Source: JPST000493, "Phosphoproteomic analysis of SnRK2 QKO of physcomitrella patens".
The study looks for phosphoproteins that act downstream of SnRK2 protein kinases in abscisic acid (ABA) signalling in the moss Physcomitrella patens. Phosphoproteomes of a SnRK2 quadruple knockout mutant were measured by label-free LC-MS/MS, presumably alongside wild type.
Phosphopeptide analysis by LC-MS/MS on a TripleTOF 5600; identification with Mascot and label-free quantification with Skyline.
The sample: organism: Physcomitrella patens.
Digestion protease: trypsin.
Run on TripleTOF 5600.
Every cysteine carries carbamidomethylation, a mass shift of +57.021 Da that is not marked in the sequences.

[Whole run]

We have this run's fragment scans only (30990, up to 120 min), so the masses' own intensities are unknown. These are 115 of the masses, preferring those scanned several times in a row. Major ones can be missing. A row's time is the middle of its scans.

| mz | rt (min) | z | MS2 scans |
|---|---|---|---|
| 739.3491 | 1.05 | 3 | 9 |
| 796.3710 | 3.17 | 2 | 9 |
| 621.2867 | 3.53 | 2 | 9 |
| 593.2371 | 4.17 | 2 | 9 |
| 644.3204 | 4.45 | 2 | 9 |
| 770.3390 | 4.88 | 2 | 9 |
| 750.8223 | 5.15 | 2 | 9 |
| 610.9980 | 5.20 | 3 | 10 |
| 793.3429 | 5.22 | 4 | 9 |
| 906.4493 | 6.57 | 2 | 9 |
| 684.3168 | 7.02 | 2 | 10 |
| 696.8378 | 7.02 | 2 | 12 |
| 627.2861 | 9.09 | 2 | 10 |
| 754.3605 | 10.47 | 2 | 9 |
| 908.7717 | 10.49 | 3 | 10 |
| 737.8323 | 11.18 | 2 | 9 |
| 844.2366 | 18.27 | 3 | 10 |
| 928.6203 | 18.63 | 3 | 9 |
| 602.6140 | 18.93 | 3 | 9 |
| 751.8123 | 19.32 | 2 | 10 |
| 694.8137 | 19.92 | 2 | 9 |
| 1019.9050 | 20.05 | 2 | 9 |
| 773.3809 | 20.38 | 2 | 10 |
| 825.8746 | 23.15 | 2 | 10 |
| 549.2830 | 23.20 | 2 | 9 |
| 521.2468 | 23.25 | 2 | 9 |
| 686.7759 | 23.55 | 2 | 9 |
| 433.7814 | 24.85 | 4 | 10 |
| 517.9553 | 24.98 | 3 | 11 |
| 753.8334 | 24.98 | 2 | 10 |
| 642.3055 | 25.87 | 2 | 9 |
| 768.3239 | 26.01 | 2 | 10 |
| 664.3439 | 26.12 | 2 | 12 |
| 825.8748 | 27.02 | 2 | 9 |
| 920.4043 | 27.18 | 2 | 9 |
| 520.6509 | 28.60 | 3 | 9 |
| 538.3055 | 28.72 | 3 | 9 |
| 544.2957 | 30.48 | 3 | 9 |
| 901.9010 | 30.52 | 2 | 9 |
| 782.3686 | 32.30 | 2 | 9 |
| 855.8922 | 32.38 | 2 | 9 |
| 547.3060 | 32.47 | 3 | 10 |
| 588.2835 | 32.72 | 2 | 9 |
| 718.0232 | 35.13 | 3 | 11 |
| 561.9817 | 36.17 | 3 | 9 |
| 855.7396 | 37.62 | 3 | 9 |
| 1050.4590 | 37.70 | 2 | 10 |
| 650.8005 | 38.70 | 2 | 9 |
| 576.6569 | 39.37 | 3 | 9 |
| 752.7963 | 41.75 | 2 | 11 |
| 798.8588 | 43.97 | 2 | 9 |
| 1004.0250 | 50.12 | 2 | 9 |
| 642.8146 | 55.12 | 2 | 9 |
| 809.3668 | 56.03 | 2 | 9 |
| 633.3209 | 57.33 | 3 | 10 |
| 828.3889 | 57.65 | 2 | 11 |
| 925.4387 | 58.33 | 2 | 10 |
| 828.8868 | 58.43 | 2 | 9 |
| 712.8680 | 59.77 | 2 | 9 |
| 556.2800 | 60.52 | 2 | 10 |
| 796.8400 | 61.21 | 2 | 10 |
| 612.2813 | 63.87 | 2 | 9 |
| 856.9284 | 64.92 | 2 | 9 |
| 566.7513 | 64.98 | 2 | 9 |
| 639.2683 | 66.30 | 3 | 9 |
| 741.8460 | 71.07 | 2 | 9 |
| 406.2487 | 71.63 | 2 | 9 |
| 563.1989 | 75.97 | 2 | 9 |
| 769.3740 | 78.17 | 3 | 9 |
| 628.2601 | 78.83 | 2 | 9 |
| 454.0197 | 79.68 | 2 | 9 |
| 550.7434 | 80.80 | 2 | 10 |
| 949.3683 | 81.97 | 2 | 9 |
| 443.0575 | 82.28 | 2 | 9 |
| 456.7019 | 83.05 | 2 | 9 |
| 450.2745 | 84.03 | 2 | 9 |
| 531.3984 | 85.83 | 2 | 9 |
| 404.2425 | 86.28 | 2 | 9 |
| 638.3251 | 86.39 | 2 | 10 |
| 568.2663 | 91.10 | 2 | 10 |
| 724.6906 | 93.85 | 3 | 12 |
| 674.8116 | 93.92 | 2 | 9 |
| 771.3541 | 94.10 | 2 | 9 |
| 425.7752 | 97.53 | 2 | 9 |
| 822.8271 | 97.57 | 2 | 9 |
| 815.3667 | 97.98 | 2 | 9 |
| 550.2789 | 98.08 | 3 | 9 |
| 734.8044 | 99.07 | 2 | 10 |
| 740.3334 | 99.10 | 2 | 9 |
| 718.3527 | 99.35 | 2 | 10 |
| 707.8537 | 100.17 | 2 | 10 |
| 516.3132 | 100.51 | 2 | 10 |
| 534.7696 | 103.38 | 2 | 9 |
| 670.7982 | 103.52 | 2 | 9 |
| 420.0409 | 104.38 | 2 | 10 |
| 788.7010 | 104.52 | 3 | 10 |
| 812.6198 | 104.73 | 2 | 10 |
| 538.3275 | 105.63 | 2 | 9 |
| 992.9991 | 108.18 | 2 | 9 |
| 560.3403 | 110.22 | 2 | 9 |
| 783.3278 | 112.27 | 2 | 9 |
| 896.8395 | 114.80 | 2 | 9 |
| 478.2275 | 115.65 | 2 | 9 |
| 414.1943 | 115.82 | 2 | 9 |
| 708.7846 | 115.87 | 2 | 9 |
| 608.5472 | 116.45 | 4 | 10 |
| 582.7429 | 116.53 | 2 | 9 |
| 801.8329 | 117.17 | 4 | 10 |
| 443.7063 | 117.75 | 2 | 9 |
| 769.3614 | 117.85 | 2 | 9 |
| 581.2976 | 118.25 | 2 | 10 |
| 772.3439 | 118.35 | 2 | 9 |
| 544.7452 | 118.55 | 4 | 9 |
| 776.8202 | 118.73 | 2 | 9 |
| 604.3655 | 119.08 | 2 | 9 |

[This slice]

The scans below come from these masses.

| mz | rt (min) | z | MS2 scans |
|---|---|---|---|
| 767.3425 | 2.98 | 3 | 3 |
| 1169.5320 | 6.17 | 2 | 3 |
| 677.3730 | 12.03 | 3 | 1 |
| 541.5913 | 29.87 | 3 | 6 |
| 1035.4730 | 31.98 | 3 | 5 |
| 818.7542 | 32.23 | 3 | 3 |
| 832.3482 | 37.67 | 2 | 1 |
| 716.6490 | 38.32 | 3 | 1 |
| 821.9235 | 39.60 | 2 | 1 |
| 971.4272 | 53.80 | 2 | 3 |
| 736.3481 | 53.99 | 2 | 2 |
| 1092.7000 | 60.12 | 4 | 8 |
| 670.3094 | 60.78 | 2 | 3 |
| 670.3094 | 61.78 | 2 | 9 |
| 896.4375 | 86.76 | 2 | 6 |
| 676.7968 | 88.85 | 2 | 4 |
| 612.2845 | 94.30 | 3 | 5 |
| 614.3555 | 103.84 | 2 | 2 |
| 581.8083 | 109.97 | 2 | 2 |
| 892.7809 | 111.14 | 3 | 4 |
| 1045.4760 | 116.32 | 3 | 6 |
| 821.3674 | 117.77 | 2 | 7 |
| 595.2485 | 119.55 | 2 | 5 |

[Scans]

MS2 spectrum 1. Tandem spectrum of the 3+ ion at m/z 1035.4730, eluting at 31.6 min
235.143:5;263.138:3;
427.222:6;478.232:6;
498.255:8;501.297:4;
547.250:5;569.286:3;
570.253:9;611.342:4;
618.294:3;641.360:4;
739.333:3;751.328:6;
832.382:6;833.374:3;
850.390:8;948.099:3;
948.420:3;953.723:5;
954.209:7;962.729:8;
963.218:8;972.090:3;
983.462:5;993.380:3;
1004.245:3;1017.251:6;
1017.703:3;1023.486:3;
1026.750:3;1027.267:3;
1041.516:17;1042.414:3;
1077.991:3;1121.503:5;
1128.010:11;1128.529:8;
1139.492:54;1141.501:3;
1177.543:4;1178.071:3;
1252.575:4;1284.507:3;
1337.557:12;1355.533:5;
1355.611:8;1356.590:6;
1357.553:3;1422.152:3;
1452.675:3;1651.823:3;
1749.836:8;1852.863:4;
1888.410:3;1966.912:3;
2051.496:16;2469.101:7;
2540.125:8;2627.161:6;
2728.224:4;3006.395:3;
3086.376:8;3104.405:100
Peak assignments: y4+ (501.297) | y6+ +AS[Phospho] (739.333) | y10+ (1139.492) | y10++ (570.253) | y11+ +I (1252.575) | y13+ +EA (1452.675) | y16+ +PTV (1749.836) | y21++ (1128.010) | y22++ +V (1177.543) | y23+ +D (2469.101) | y24+ +A (2540.125) | y25+ +S (2627.161) | y26+ +T (2728.224) | y27+++ +N (948.099) | b2+ +VY (263.138) | b4+ +NT (478.232) | b7+ +SAD (751.328) | b8+ +V (850.390) | y6-H3PO4+ (641.360) | y10-H3PO4+ (1041.516) | y10-H2O+ (1121.503) | y16-H3PO4+ (1651.823) | y26-H2O++ (1355.611) | b5-H2O+ (547.250) | b6-H2O+ (618.294) | b8-H2O+ (832.382) | b8-NH3+ (833.374) | b13-H2O+ (1337.557) | a2+ (235.143) | precursor+ (3104.405) | internal-PTVEA (498.255) | internal-PTVEAI (611.342)
Putative peptide: VYNTSADVTM[Oxidation]DAAPTVEAIPSTDAS[Phospho]PEKK, very likely

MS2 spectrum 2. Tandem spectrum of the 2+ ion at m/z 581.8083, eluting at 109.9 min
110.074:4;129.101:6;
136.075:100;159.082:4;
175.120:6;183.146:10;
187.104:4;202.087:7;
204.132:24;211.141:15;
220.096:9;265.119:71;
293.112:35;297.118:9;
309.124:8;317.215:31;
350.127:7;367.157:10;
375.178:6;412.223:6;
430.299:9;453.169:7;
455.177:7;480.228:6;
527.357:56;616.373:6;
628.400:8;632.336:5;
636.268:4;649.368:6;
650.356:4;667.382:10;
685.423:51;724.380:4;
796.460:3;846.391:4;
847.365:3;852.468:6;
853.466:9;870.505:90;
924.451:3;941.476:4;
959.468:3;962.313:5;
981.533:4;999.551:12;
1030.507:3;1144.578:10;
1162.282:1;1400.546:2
Peak assignments: y2+ +GK (204.132) | y3+ +L (317.215) | y4+ +L (430.299) | y5+ +P (527.357) | y6+ +T (628.400) | y7+ +G (685.423) | y9+ +GQ (870.505) | y10+ +E (999.551) | b2+ +YE (293.112) | b6+ (636.268) | b8+ +PL (846.391) | b9+ +L (959.468) | y1-H2O+ (129.101) | y2-NH3+ (187.104) | y8-NH3+ (796.460) | y9-NH3+ (853.466) | y10-H2O+ (981.533) | b9-H2O+ (941.476) | a2+ (265.119) | imm. Y (136.075)
Putative peptide: YEGQGTPLLGK, near certain

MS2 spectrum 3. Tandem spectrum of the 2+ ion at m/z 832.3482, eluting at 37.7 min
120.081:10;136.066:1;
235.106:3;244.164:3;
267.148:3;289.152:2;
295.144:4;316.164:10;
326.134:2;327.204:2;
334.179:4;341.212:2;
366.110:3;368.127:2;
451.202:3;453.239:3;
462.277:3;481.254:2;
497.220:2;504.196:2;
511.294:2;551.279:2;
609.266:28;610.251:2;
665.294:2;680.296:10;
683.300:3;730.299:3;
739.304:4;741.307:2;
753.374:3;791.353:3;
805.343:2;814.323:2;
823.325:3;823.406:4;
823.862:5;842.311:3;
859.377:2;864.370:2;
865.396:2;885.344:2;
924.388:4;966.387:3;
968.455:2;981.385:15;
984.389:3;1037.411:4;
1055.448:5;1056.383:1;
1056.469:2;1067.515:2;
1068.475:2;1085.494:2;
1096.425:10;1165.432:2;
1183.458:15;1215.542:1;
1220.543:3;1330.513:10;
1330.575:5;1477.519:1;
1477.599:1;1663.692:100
Peak assignments: y2+ +PK (244.164) | y5+ +PST[Phospho] (609.266) | y6+ +A (680.296) | y8+ +DE (924.388) | y9+ +G (981.385) | y10+ +D (1096.425) | y11+ +S (1183.458) | y12+ +F (1330.513) | y13+ +F (1477.599) | y13++ (739.304) | b3+ +VSF (334.179) | b4+ +F (481.254) | b6+ +SD (683.300) | b9+ +GDE (984.389) | b10+ +A (1055.448) | y3-H3PO4+ (327.204) | y5-H3PO4+ (511.294) | y11-H3PO4+ (1085.494) | y11-H2O+ (1165.432) | y13-H2O++ (730.299) | b3-H2O+ (316.164) | b6-H2O+ (665.294) | b9-H2O+ (966.387) | b10-H2O+ (1037.411) | precursor+ (1663.692) | internal-FF-CO (267.148) | internal-FF (295.144) | internal-PST[Phospho] (366.110) | imm. F (120.081)
Putative peptide: VSFFSDGDEAPST[Phospho]PK, very likely or VSFFSDGDEAPS[Phospho]TPK, long shot

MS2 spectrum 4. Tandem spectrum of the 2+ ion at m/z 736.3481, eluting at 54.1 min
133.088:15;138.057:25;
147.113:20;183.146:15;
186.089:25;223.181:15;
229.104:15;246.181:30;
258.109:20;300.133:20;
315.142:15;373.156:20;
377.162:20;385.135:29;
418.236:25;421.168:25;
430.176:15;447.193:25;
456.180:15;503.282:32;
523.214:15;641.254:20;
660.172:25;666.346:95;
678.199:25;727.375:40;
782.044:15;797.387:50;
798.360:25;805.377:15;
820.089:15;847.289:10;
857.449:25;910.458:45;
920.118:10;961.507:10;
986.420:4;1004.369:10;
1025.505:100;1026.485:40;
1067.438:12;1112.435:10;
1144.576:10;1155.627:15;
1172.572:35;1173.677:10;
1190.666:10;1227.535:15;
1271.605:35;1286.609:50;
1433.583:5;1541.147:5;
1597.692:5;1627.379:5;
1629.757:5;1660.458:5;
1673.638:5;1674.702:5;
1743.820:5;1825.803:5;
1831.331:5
Peak assignments: y1+ +K (147.113) | y2+ +V (246.181) | y4+ +EQ (503.282) | y5+ +Y (666.346) | y6+ +M (797.387) | y7+ +L (910.458) | y8+ +D (1025.505) | y9+ +F (1172.572) | y10+ +N (1286.609) | b2+ +AN (186.089) | b3+ +N (300.133) | b4+ +F (447.193) | b4-NH3+ (430.176) | internal-EQ (258.109)
Putative peptide: ANNFDLMYEQVK, near certain

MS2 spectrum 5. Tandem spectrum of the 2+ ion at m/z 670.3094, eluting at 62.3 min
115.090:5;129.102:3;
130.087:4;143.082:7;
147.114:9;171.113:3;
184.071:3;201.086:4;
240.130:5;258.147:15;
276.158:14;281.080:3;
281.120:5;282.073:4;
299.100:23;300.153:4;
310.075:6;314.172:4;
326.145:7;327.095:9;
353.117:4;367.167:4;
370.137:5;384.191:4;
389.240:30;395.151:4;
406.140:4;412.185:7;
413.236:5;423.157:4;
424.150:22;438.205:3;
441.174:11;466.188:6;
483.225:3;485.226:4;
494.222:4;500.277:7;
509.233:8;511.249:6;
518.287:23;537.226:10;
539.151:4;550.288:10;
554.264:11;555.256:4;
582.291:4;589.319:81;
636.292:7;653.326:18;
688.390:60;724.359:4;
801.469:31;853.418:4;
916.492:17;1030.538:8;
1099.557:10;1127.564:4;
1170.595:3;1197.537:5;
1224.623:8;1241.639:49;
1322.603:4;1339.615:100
Peak assignments: y1+ +K (147.114) | y2+ +E (276.158) | y3+ +L (389.240) | y4+ +E (518.287) | y5+ +A (589.319) | y6+ +V (688.390) | y7+ +L (801.469) | y8+ +D (916.492) | y9+ +N (1030.538) | y10+ +S[Phospho] (1197.537) | b2+ +AA (143.082) | b3+ +S[Phospho] (310.075) | b5+ +ND (539.151) | y1-H2O+ (129.102) | y1-NH3+ (130.087) | y2-H2O+ (258.147) | y4-H2O+ (500.277) | y10-H3PO4+ (1099.557) | y10-H3PO4++ (550.288) | y11-H3PO4+ (1170.595) | b4-H3PO4+ (326.145) | b5-H3PO4+ (441.174) | b6-H3PO4+ (554.264) | b7-H3PO4+ (653.326) | b8-H3PO4+ (724.359) | b9-H3PO4+ (853.418) | precursor+ (1339.615) | internal-VA (171.113) | internal-AE (201.086) | internal-VAE (300.153) | internal-AEL (314.172)
Putative peptide: AAS[Phospho]NDLVAELEK, near certain

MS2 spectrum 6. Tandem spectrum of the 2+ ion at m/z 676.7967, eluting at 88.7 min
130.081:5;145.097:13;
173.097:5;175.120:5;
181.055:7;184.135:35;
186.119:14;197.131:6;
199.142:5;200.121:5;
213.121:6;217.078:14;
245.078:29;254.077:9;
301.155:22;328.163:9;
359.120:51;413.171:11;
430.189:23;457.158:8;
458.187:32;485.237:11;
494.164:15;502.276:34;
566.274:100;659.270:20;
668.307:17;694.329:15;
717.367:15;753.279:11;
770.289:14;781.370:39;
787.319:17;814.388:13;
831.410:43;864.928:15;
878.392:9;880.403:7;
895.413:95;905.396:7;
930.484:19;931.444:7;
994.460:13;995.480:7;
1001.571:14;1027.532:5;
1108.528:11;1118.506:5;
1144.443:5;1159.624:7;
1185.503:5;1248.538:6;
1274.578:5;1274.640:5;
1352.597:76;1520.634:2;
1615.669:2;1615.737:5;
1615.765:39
Peak assignments: y1+ +R (175.120) | y4+ +PFM[Oxidation] (566.274) | y5+ +Q (694.329) | y6+ +S (781.370) | y7+ +N (895.413) | y8+ +V (994.460) | y9+ +N (1108.528) | b2+ +DE (245.078) | b3+ +N (359.120) | b4+ +V (458.187) | b6+ +NS (659.270) | b7+ +Q (787.319) | y4-CH4SO+ (502.276) | y6-CH4SO+ (717.367) | y7-CH4SO+ (831.410) | y7-NH3+ (878.392) | y8-CH4SO+ (930.484) | b7-NH3+ (770.289) | a2+ (217.078) | precursor+ (1352.597) | internal-NVN (328.163)
Putative peptide: DENVNSQPFM[Oxidation]R, near certain

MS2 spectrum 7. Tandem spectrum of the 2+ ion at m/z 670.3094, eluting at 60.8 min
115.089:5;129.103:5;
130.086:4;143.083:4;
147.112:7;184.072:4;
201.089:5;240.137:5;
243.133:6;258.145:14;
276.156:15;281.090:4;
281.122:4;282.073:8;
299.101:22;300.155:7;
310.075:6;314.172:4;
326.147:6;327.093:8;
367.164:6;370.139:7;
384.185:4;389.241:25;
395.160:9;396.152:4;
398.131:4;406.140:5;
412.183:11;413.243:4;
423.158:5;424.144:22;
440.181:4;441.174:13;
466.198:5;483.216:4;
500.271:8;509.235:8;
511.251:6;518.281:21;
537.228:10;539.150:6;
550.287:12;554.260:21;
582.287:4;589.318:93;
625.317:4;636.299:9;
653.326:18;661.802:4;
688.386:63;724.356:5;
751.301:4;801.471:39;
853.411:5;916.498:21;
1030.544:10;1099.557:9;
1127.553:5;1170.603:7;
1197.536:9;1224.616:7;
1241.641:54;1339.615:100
The same precursor as scan 5. Shared peaks include scan 5's y3+, y4+, y5+, y6+, y7+, y8+, y9+ and y10+.
Peak assignments: y1+ +K (147.112) | y2+ +E (276.156) | y3+ +L (389.241) | y4+ +E (518.281) | y5+ +A (589.318) | y6+ +V (688.386) | y7+ +L (801.471) | y8+ +D (916.498) | y9+ +N (1030.544) | y10+ +S[Phospho] (1197.536) | b2+ +AA (143.083) | b5+ +S[Phospho]ND (539.150) | b7+ +LV (751.301) | y1-H2O+ (129.103) | y1-NH3+ (130.086) | y2-H2O+ (258.145) | y4-H2O+ (500.271) | y10-H3PO4+ (1099.557) | y10-H3PO4++ (550.287) | y11-H3PO4+ (1170.603) | b4-H3PO4+ (326.147) | b5-H3PO4+ (441.174) | b6-H3PO4+ (554.260) | b7-H3PO4+ (653.326) | b8-H3PO4+ (724.356) | b9-H3PO4+ (853.411) | precursor-NH3++ (661.802) | precursor+ (1339.615) | internal-AE (201.089) | internal-EL (243.133) | internal-VAE (300.155) | internal-AEL (314.172)
Putative peptide: AAS[Phospho]NDLVAELEK, near certain

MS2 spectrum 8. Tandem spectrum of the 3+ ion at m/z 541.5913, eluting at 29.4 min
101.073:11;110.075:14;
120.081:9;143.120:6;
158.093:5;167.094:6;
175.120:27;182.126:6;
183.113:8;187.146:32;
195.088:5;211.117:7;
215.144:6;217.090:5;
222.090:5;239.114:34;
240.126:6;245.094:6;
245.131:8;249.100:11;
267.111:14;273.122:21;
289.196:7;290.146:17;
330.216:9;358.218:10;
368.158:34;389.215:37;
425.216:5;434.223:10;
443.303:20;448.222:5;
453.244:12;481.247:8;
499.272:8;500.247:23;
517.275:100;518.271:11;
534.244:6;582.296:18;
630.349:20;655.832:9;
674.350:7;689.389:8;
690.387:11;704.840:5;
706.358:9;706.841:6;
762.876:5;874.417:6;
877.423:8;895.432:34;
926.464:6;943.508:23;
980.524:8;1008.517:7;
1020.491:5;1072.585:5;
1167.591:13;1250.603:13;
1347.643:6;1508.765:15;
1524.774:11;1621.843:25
Peak assignments: y1+ +R (175.120) | y2+ +D (290.146) | y3+ +V (389.215) | y4+ +Q (517.275) | b4+ (453.244) | b5+ +E (582.296) | y1-NH3+ (158.093) | y2-NH3+ (273.122) | y4-NH3+ (500.247) | y8-H3PO4+ (943.508) | y11-H3PO4++ (655.832) | b8-H3PO4+ (895.432) | b8-H3PO4++ (448.222) | b9-H3PO4+ (1008.517) | a2+ (187.146) | internal-TH (239.114) | internal-HE-H2O (249.100) | internal-HE (267.111) | internal-THE (368.158) | imm. F (120.081)
Putative peptide: TLTHEPS[Phospho]FIQVDR, near certain

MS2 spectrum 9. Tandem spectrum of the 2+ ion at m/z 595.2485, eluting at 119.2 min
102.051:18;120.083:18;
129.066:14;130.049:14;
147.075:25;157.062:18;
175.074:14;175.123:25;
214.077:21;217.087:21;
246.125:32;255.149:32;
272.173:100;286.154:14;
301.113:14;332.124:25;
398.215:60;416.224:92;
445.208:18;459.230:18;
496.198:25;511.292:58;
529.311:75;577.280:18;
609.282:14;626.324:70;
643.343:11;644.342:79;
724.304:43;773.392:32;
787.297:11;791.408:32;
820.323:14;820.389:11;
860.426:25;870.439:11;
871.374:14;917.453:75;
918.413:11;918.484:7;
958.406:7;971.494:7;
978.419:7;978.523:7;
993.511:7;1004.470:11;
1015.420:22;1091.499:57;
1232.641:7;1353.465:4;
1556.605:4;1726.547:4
Peak assignments: y2+ +PR (272.173) | y4+ +GS[Phospho] (496.198) | y5+ +L (609.282) | y6+ +D (724.304) | y7+ +F (871.374) | y8+ +S (958.406) | y9+ +G (1015.420) | b2+ +SS (175.074) | y2-NH3+ (255.149) | y4-H3PO4+ (398.215) | y5-H3PO4+ (511.292) | y6-H3PO4+ (626.324) | y7-H3PO4+ (773.392) | y8-H3PO4+ (860.426) | y9-H3PO4+ (917.453) | y9-H3PO4++ (459.230) | y10-H3PO4+ (1004.470) | b2-H2O+ (157.062) | b4-H2O+ (301.113) | a2+ (147.075) | imm. F (120.083)
Putative peptide: SSGSFDLGS[Phospho]PR, near certain

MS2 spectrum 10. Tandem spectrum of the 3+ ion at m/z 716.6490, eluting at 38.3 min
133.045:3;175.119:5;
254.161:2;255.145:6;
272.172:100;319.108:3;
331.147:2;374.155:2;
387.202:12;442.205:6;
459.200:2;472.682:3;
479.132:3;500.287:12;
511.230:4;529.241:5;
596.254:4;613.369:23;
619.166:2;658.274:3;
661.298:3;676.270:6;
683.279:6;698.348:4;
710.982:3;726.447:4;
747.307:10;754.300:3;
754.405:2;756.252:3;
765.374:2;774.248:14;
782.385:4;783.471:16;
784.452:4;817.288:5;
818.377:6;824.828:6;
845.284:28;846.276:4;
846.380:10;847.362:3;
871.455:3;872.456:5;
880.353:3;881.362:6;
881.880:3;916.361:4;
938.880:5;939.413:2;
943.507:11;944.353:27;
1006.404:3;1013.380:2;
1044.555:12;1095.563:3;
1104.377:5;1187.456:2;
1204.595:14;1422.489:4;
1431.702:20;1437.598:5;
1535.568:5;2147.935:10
Peak assignments: y1+ +R (175.119) | y2+ +P (272.172) | y3+ +D (387.202) | y4+ +I (500.287) | y5+ +I (613.369) | y6+ +L (726.447) | y7+ +G (783.471) | y8+ +C (943.507) | y9+ +T (1044.555) | y10+ +C (1204.595) | b6+ (774.248) | b7+ +A (845.284) | b8+ +V (944.353) | b8++ (472.682) | b9+ +C (1104.377) | b12+ +TCG (1422.489) | b13+ +L (1535.568) | b14++ +I (824.828) | b15++ +I (881.362) | b16++ +D (938.880) | y2-H2O+ (254.161) | y2-NH3+ (255.145) | b4-H3PO4+ (442.205) | b5-H3PO4+ (529.241) | b6-H3PO4+ (676.270) | b6-H2O+ (756.252) | b7-H3PO4+ (747.307) | b7-H3PO4++ (374.155) | b8-H3PO4+ (846.380) | b8-CH4SO+ (880.353) | b9-H3PO4+ (1006.404) | b13-H3PO4+ (1437.598) | a7+ (817.288) | a8+ (916.361) | precursor-NH3+++ (710.982) | precursor+ (2147.935) | internal-TCG (319.108) | imm. C(cam) (133.045)
Putative peptide: RSES[Phospho]SM[Oxidation]AVCTCGLIIDPR, toss-up or RS[Phospho]ESSM[Oxidation]AVCTCGLIIDPR, long shot or RSESS[Phospho]M[Oxidation]AVCTCGLIIDPR, long shot

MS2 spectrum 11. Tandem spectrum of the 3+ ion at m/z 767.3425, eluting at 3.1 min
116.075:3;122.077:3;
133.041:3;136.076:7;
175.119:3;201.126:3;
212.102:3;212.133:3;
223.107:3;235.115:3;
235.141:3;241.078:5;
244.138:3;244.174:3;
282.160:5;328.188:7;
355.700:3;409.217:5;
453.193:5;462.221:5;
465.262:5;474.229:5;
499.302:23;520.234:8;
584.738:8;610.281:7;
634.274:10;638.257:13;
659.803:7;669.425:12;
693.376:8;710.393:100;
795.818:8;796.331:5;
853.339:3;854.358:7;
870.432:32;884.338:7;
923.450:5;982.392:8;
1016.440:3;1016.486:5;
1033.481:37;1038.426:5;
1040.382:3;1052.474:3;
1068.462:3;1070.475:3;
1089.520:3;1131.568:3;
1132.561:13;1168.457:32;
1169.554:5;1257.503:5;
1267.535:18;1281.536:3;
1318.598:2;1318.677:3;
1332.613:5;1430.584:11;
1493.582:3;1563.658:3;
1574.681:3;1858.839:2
Peak assignments: y1+ +R (175.119) | y4+ +PNI (499.302) | y6+ +PN (710.393) | y6++ (355.700) | y7+ +C (870.432) | y8+ +Y (1033.481) | y9+ +V (1132.561) | y11+ +GE (1318.598) | y11++ (659.803) | b2+ +SR (244.138) | b5+ +S[Phospho]QV (638.257) | b7+ +TN (853.339) | b8+ +E (982.392) | b10+ +GE (1168.457) | b10++ (584.738) | b11+ +V (1267.535) | b11++ (634.274) | b12+ +Y (1430.584) | b13++ +C (795.818) | y6-NH3+ (693.376) | b10-H3PO4+ (1070.475) | b11-H3PO4+ (1169.554) | b12-H3PO4+ (1332.613) | internal-PN (212.102) | imm. C(cam) (133.041) | imm. Y (136.076)
Putative peptide: SRS[Phospho]QVTNEGEVYCPNPNIR, likely or S[Phospho]RSQVTNEGEVYCPNPNIR, long shot or SRSQVT[Phospho]NEGEVYCPNPNIR, long shot

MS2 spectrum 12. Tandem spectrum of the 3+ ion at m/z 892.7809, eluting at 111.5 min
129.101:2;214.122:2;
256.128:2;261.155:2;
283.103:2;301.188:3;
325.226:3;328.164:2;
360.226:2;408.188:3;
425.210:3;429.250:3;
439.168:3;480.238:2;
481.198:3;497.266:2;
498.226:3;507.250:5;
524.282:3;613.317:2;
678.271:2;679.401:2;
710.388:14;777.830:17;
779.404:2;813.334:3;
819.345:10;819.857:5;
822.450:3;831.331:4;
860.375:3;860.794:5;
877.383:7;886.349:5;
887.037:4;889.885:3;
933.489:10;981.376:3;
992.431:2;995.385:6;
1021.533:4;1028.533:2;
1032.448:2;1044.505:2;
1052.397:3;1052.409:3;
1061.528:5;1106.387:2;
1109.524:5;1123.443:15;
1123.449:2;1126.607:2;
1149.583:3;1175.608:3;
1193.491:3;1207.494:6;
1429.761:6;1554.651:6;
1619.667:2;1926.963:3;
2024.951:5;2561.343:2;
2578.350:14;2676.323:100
Peak assignments: y3+ +GGK (261.155) | y4+ +V (360.226) | y6+ +RY (679.401) | y20+ (2024.951) | b3+ +GGV (214.122) | b4+ +N (328.164) | b5+ +P (425.210) | b6+ +V (524.282) | b11+ (1021.533) | b12+ +Q (1149.583) | y1-H2O+ (129.101) | y10-H3PO4+ (933.489) | y11-H3PO4+ (1061.528) | y15-H3PO4+ (1429.761) | y16-H3PO4++ (779.404) | y20-H3PO4+ (1926.963) | b5-NH3+ (408.188) | b6-NH3+ (507.250) | b22-H3PO4++ (1028.533) | precursor+ (2676.323)
Putative peptide: GGVNPVKPGTNQPGTLQGGGT[Phospho]RYVGGK, very likely or GGVNPVKPGTNQPGT[Phospho]LQGGGTRYVGGK, long shot

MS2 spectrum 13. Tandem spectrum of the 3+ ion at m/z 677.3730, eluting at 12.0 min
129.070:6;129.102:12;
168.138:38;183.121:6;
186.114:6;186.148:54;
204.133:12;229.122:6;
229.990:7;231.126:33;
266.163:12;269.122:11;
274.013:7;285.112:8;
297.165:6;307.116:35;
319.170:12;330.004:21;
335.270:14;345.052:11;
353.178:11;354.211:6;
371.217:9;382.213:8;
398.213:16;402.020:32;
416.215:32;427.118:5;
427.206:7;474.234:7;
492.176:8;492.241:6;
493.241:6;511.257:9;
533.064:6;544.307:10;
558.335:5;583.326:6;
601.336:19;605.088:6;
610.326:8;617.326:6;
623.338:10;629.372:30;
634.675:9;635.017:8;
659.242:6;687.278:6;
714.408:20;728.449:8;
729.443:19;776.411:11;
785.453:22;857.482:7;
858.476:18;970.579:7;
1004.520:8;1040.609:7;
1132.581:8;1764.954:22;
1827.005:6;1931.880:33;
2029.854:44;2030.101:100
Peak assignments: y2+ +GK (204.133) | y4+ +PD (416.215) | y5+ +K (544.307) | y6+ +G (601.336) | y7+ +I (714.408) | y8+ +A (785.453) | y17+ (1764.954) | y18+++ +H (634.675) | b2+ +KH (266.163) | b7+ (776.411) | b9+ +VE (1004.520) | b10+ +Q (1132.581) | b11++ +L (623.338) | b17+ (1827.005) | y1-H2O+ (129.102) | y6-H2O+ (583.326) | precursor+ (2030.101) | internal-PNGL (382.213) | internal-PNGLE (511.257) | internal-PNGLEV (610.326)
Putative peptide: KHPNGLEVEQLAIGKPDGK, near certain

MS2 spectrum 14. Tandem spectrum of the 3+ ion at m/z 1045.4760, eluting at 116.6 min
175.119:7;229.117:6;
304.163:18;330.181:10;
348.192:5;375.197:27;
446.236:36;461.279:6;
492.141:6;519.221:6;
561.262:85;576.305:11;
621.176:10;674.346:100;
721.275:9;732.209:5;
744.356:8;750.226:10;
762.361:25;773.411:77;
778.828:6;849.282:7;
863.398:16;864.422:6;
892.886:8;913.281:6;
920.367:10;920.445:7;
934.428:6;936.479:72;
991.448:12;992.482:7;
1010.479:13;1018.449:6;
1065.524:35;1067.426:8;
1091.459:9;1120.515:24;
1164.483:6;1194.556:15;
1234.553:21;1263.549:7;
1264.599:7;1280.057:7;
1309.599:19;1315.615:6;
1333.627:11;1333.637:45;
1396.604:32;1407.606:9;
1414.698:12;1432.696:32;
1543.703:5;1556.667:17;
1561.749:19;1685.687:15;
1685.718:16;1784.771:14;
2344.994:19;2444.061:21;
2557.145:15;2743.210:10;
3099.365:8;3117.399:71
Peak assignments: nothing assigned
Putative peptide: no confident match

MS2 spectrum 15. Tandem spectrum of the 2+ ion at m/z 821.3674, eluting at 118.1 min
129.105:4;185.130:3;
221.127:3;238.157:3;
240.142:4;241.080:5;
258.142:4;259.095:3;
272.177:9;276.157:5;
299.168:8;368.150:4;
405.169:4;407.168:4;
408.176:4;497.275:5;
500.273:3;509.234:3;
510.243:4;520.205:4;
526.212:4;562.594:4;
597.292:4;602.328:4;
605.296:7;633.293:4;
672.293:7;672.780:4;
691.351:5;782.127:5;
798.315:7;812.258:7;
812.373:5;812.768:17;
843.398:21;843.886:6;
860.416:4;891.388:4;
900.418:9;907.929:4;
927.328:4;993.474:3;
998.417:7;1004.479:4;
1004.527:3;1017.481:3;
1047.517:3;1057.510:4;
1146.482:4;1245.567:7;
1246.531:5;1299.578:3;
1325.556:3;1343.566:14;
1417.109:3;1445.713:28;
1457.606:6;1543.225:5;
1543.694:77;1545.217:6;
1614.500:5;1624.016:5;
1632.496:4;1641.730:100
Peak assignments: y2+ +PR (272.177) | y4+ +SS[Phospho] (526.212) | y7+ +GSQ (798.315) | y9+ +AE (998.417) | y11+ +TF (1246.531) | y12+ +P (1343.566) | y12++ (672.293) | y13+ +N (1457.606) | b2+ +AI (185.130) | b3+ +N (299.168) | b5+ +PT (497.275) | y9-H3PO4+ (900.418) | y12-H3PO4+ (1245.567) | y12-H2O+ (1325.556) | precursor-H2O++ (812.373) | precursor+ (1641.730)
Putative peptide: AINPTFAEGSQSS[Phospho]PR, likely or AINPTFAEGSQS[Phospho]SPR, long shot

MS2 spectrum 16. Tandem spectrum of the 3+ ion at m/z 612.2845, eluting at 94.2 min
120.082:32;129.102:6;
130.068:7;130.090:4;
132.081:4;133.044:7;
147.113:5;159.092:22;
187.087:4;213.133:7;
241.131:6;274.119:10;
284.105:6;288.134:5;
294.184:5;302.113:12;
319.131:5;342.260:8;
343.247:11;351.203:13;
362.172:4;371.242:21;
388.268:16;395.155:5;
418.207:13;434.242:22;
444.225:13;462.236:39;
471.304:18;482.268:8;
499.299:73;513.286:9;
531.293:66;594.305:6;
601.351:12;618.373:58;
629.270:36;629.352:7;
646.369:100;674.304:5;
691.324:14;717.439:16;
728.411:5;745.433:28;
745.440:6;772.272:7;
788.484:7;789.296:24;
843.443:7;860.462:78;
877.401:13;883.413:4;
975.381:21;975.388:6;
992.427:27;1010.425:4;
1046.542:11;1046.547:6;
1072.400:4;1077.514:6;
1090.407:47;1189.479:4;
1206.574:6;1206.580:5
Peak assignments: y1+ +K (147.113) | y2+ +F (294.184) | y3+ +G (351.203) | y5+ +PT[Phospho] (629.270) | y6+ +C (789.296) | y6++ (395.155) | y7+ +W (975.381) | y8+ +D (1090.407) | y9+ +V (1189.479) | b3+ +RTI (371.242) | b4+ +Q (499.299) | b5+ +F (646.369) | b6+ +V (745.433) | b7+ +D (860.462) | b8+ +W (1046.542) | b9+ +C (1206.574) | y1-H2O+ (129.102) | y4-H3PO4+ (434.242) | y5-H3PO4+ (531.293) | y6-H3PO4+ (691.324) | y6-NH3+ (772.272) | y7-H3PO4+ (877.401) | y8-H3PO4+ (992.427) | y8-H2O+ (1072.400) | b2-NH3+ (241.131) | b4-NH3+ (482.268) | b6-NH3+ (728.411) | b7-NH3+ (843.443) | a3+ (343.247) | a4+ (471.304) | a5+ (618.373) | a6+ (717.439) | internal-DW-CO (274.119) | internal-DW (302.113) | internal-FVD (362.172) | imm. F (120.082) | imm. C(cam) (133.044) | imm. W (159.092)
Putative peptide: RTIQFVDWCPT[Phospho]GFK, near certain

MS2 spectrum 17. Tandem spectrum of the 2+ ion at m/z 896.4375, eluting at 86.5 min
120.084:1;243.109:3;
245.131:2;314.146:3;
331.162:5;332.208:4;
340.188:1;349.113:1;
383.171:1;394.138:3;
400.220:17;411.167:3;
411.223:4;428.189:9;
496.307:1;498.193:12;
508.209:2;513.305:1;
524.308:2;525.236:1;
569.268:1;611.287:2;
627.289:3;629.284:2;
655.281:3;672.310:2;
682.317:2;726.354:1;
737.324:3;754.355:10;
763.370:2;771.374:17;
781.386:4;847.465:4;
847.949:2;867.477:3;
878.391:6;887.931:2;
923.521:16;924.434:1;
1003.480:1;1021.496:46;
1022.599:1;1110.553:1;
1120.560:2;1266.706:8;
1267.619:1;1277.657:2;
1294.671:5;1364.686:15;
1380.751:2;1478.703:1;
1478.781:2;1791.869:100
Peak assignments: y4+ (498.193) | y5+ +L (611.287) | y6+ +A (682.317) | y8+ +LE (924.434) | y9+ +P (1021.496) | y10+ +V (1120.560) | y11+ +F (1267.619) | y12+ +P (1364.686) | y13+ +N (1478.703) | b3+ +ANQ (314.146) | b4+ +N (428.189) | b5+ +P (525.236) | b6+ +F (672.310) | b7+ +V (771.374) | b10+ +PLE (1110.553) | b12+ +AL (1294.671) | b14+ +PS (1478.781) | y4-H3PO4+ (400.220) | y5-H3PO4+ (513.305) | y9-H3PO4+ (923.521) | y9-H2O+ (1003.480) | y10-H3PO4+ (1022.599) | y12-H3PO4+ (1266.706) | y13-H3PO4+ (1380.751) | b4-NH3+ (411.167) | b5-NH3+ (508.209) | b6-NH3+ (655.281) | b7-NH3+ (754.355) | b12-NH3+ (1277.657) | precursor-H3PO4++ (847.465) | precursor-NH3++ (887.931) | precursor+ (1791.869) | internal-NQ (243.109) | internal-PLE (340.188) | internal-PLEA (411.223) | internal-PLEAL (524.308)
Putative peptide: ANQNPFVPLEALPSS[Phospho]K, toss-up or ANQNPFVPLEALPS[Phospho]SK, toss-up

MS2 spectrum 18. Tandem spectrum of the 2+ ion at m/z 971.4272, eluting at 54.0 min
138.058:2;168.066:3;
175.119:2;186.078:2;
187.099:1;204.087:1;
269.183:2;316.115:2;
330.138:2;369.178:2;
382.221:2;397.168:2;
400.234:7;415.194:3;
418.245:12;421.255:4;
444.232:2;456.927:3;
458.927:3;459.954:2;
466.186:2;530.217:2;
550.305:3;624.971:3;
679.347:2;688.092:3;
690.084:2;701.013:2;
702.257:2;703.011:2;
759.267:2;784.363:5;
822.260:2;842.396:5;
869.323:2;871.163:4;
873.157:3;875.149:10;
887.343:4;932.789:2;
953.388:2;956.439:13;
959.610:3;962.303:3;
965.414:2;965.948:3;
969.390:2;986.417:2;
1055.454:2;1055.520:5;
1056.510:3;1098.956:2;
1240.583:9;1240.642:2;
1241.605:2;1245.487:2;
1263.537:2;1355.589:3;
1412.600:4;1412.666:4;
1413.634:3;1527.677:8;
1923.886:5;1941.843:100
Peak assignments: y1+ +R (175.119) | y3+ +FV (421.255) | y4+ +E (550.305) | y5+ +E (679.347) | y6+ +Y (842.396) | y7+ +N (956.439) | y8+ +V (1055.520) | y10+ +GQ (1240.583) | y12+ +GD (1412.666) | y13+ +D (1527.677) | b3+ +EAD (316.115) | b5+ +VD (530.217) | b7+ +GD (702.257) | b8+ +G (759.267) | b9+ +Q (887.343) | b10+ +V (986.417) | b12+ +NY (1263.537) | b4-H2O+ (397.168) | b9-H2O+ (869.323) | b10-NH3+ (969.390) | b12-H2O+ (1245.487) | precursor+ (1941.843)
Putative peptide: EADVDGDGQVNYEEFVR, near certain

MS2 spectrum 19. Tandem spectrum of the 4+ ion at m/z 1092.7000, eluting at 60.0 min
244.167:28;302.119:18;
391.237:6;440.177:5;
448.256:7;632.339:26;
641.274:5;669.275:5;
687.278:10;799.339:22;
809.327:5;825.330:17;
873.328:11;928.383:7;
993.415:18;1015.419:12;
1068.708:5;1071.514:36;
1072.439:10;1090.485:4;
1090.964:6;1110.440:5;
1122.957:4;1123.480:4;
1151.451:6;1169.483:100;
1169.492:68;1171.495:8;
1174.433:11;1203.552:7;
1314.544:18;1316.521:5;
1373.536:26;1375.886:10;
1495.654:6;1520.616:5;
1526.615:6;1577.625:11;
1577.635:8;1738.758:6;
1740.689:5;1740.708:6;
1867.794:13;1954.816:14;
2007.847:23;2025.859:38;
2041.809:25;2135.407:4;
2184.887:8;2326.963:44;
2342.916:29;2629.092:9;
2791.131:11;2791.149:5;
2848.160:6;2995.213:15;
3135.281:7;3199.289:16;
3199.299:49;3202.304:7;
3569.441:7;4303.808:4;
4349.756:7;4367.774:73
Peak assignments: nothing assigned
Putative peptide: unidentified

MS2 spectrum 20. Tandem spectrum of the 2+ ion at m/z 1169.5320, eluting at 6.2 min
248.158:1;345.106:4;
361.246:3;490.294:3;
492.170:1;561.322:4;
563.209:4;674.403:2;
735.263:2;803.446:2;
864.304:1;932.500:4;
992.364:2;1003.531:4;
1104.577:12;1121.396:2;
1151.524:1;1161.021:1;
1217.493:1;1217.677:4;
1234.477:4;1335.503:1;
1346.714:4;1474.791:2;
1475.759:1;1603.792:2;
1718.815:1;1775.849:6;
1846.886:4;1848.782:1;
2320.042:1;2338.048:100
Peak assignments: y2+ +TK (248.158) | y3+ +L (361.246) | y4+ +E (490.294) | y5+ +A (561.322) | y6+ +I (674.403) | y7+ +E (803.446) | y8+ +E (932.500) | y9+ +A (1003.531) | y10+ +T (1104.577) | y11+ +I (1217.677) | y12+ +E (1346.714) | y13+ +Q (1474.791) | y14+ +E (1603.792) | y15+ +D (1718.815) | y16+ +G (1775.849) | y17+ +A (1846.886) | b3+ +DND (345.106) | b4+ +F (492.170) | b5+ +A (563.209) | b7+ +GD (735.263) | b8+ +E (864.304) | b9+ +Q (992.364) | b10+ +E (1121.396) | b11+ +I (1234.477) | b17+ (1848.782) | precursor-NH3++ (1161.021) | precursor+ (2338.048)
Putative peptide: DNDFAGDEQEITAEEIAELTK, near certain

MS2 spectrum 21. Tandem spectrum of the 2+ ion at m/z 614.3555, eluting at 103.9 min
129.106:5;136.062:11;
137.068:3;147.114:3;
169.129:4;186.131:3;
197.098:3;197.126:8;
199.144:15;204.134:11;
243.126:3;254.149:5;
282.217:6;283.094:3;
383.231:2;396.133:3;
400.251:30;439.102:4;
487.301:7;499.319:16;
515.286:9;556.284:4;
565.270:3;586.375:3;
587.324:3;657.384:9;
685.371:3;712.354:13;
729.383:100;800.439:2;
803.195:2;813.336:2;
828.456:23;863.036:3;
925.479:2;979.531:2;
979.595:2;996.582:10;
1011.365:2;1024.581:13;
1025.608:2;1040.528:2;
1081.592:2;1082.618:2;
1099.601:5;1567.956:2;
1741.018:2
Peak assignments: y1+ +K (147.114) | y2+ +G (204.134) | y4+ +PV (400.251) | y5+ +V (499.319) | b5+ (515.286) | b7+ +VD (729.383) | b8+ +V (828.456) | b10+ +PV (1024.581) | b11+ +G (1081.592) | y4-NH3+ (383.231) | b7-NH3+ (712.354) | a10+ (996.582) | internal-VP (197.126) | internal-PVG (254.149)
Putative peptide: RTGSIVDVPVGK, very likely

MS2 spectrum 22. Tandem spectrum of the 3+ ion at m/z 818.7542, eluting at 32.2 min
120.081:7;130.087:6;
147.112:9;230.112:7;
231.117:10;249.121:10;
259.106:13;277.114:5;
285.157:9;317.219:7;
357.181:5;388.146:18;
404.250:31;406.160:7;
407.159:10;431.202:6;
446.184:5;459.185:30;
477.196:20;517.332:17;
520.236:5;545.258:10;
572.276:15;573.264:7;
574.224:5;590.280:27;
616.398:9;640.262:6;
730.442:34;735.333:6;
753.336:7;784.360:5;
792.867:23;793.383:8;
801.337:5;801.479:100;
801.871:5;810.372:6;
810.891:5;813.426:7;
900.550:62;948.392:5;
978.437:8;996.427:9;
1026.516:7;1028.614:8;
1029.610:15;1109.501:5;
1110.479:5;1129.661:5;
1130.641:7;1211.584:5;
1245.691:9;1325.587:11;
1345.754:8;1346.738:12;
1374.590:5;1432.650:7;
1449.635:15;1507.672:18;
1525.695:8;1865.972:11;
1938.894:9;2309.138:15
Peak assignments: y1+ +K (147.112) | y3+ +AV (317.219) | y4+ +S (404.250) | y5+ +I (517.332) | y6+ +V (616.398) | y7+ +N (730.442) | y8+ +A (801.479) | y9+ +V (900.550) | y10+ +Q (1028.614) | y11+ +T (1129.661) | b2+ +EF (277.114) | b3+ +E (406.160) | b4+ +A (477.196) | b5+ +I (590.280) | b6+ +Y (753.336) | b8+ +NE (996.427) | b9+ +L (1109.501) | b11+ +TD (1325.587) | y1-NH3+ (130.087) | b2-H2O+ (259.106) | b3-H2O+ (388.146) | b4-H2O+ (459.185) | b5-H2O+ (572.276) | b6-H2O+ (735.333) | a2+ (249.121) | internal-TQ (230.112) | internal-VAN (285.157) | internal-TDTQ (446.184) | internal-IYNE (520.236) | imm. F (120.081)
Putative peptide: EFEAIYNELTDTQVANVISAVK, near certain

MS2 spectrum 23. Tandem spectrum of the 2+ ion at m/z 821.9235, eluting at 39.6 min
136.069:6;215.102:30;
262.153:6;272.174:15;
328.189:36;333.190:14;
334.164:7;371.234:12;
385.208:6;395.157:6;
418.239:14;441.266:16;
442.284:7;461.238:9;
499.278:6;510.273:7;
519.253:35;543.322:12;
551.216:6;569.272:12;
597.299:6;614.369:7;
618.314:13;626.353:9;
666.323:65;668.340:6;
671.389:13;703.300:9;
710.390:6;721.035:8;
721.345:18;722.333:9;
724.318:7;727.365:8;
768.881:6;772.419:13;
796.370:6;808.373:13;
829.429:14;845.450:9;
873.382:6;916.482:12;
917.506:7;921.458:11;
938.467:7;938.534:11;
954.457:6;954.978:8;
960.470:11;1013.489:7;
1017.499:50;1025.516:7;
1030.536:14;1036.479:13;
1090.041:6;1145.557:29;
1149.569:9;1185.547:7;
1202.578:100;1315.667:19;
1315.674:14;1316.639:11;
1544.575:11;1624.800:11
Peak assignments: y2+ +SR (262.153) | y3+ +A (333.190) | y5+ +GE (519.253) | y6+ +V (618.314) | y8+ +NL (845.450) | y9+ +D (960.470) | y10+ +G (1017.499) | y11+ +Q (1145.557) | y12+ +G (1202.578) | y13+ +I (1315.667) | b2+ +DV (215.102) | b3+ +I (328.189) | b4+ +I (441.266) | b6+ +GQ (626.353) | b10+ (1025.516) | y12-NH3+ (1185.547)
Putative peptide: DVIIGQGDNLVGEASR, near certain

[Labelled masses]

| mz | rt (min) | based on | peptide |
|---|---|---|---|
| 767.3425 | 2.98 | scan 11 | SRS[Phospho]QVTNEGEVYCPNPNIR (site uncertain) |
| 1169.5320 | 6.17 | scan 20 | DNDFAGDEQEITAEEIAELTK |
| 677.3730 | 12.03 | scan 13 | KHPNGLEVEQLAIGKPDGK |
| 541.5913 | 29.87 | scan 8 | TLTHEPS[Phospho]FIQVDR |
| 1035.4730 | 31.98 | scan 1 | VYNTSADVTM[Oxidation]DAAPTVEAIPSTDAS[Phospho]PEKK |
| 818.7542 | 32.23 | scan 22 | EFEAIYNELTDTQVANVISAVK |
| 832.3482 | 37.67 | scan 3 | VSFFSDGDEAPST[Phospho]PK (site uncertain) |
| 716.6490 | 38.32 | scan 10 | RSES[Phospho]SM[Oxidation]AVCTCGLIIDPR (site uncertain) |
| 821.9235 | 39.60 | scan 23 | DVIIGQGDNLVGEASR |
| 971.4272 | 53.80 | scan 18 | EADVDGDGQVNYEEFVR |
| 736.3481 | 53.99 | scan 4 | ANNFDLMYEQVK |
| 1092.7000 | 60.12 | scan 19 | unlabelled |
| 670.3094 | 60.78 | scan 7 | AAS[Phospho]NDLVAELEK |
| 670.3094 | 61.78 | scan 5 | AAS[Phospho]NDLVAELEK |
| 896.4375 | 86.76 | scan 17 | ANQNPFVPLEALPSS[Phospho]K (site uncertain) |
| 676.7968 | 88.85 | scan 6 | DENVNSQPFM[Oxidation]R |
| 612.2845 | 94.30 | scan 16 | RTIQFVDWCPT[Phospho]GFK |
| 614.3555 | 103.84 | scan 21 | RTGSIVDVPVGK |
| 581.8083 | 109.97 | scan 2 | YEGQGTPLLGK |
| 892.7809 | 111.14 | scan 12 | GGVNPVKPGTNQPGTLQGGGT[Phospho]RYVGGK (site uncertain) |
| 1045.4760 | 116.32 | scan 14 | unlabelled |
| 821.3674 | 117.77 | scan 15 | AINPTFAEGSQSS[Phospho]PR (site uncertain) |
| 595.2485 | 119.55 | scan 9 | SSGSFDLGS[Phospho]PR |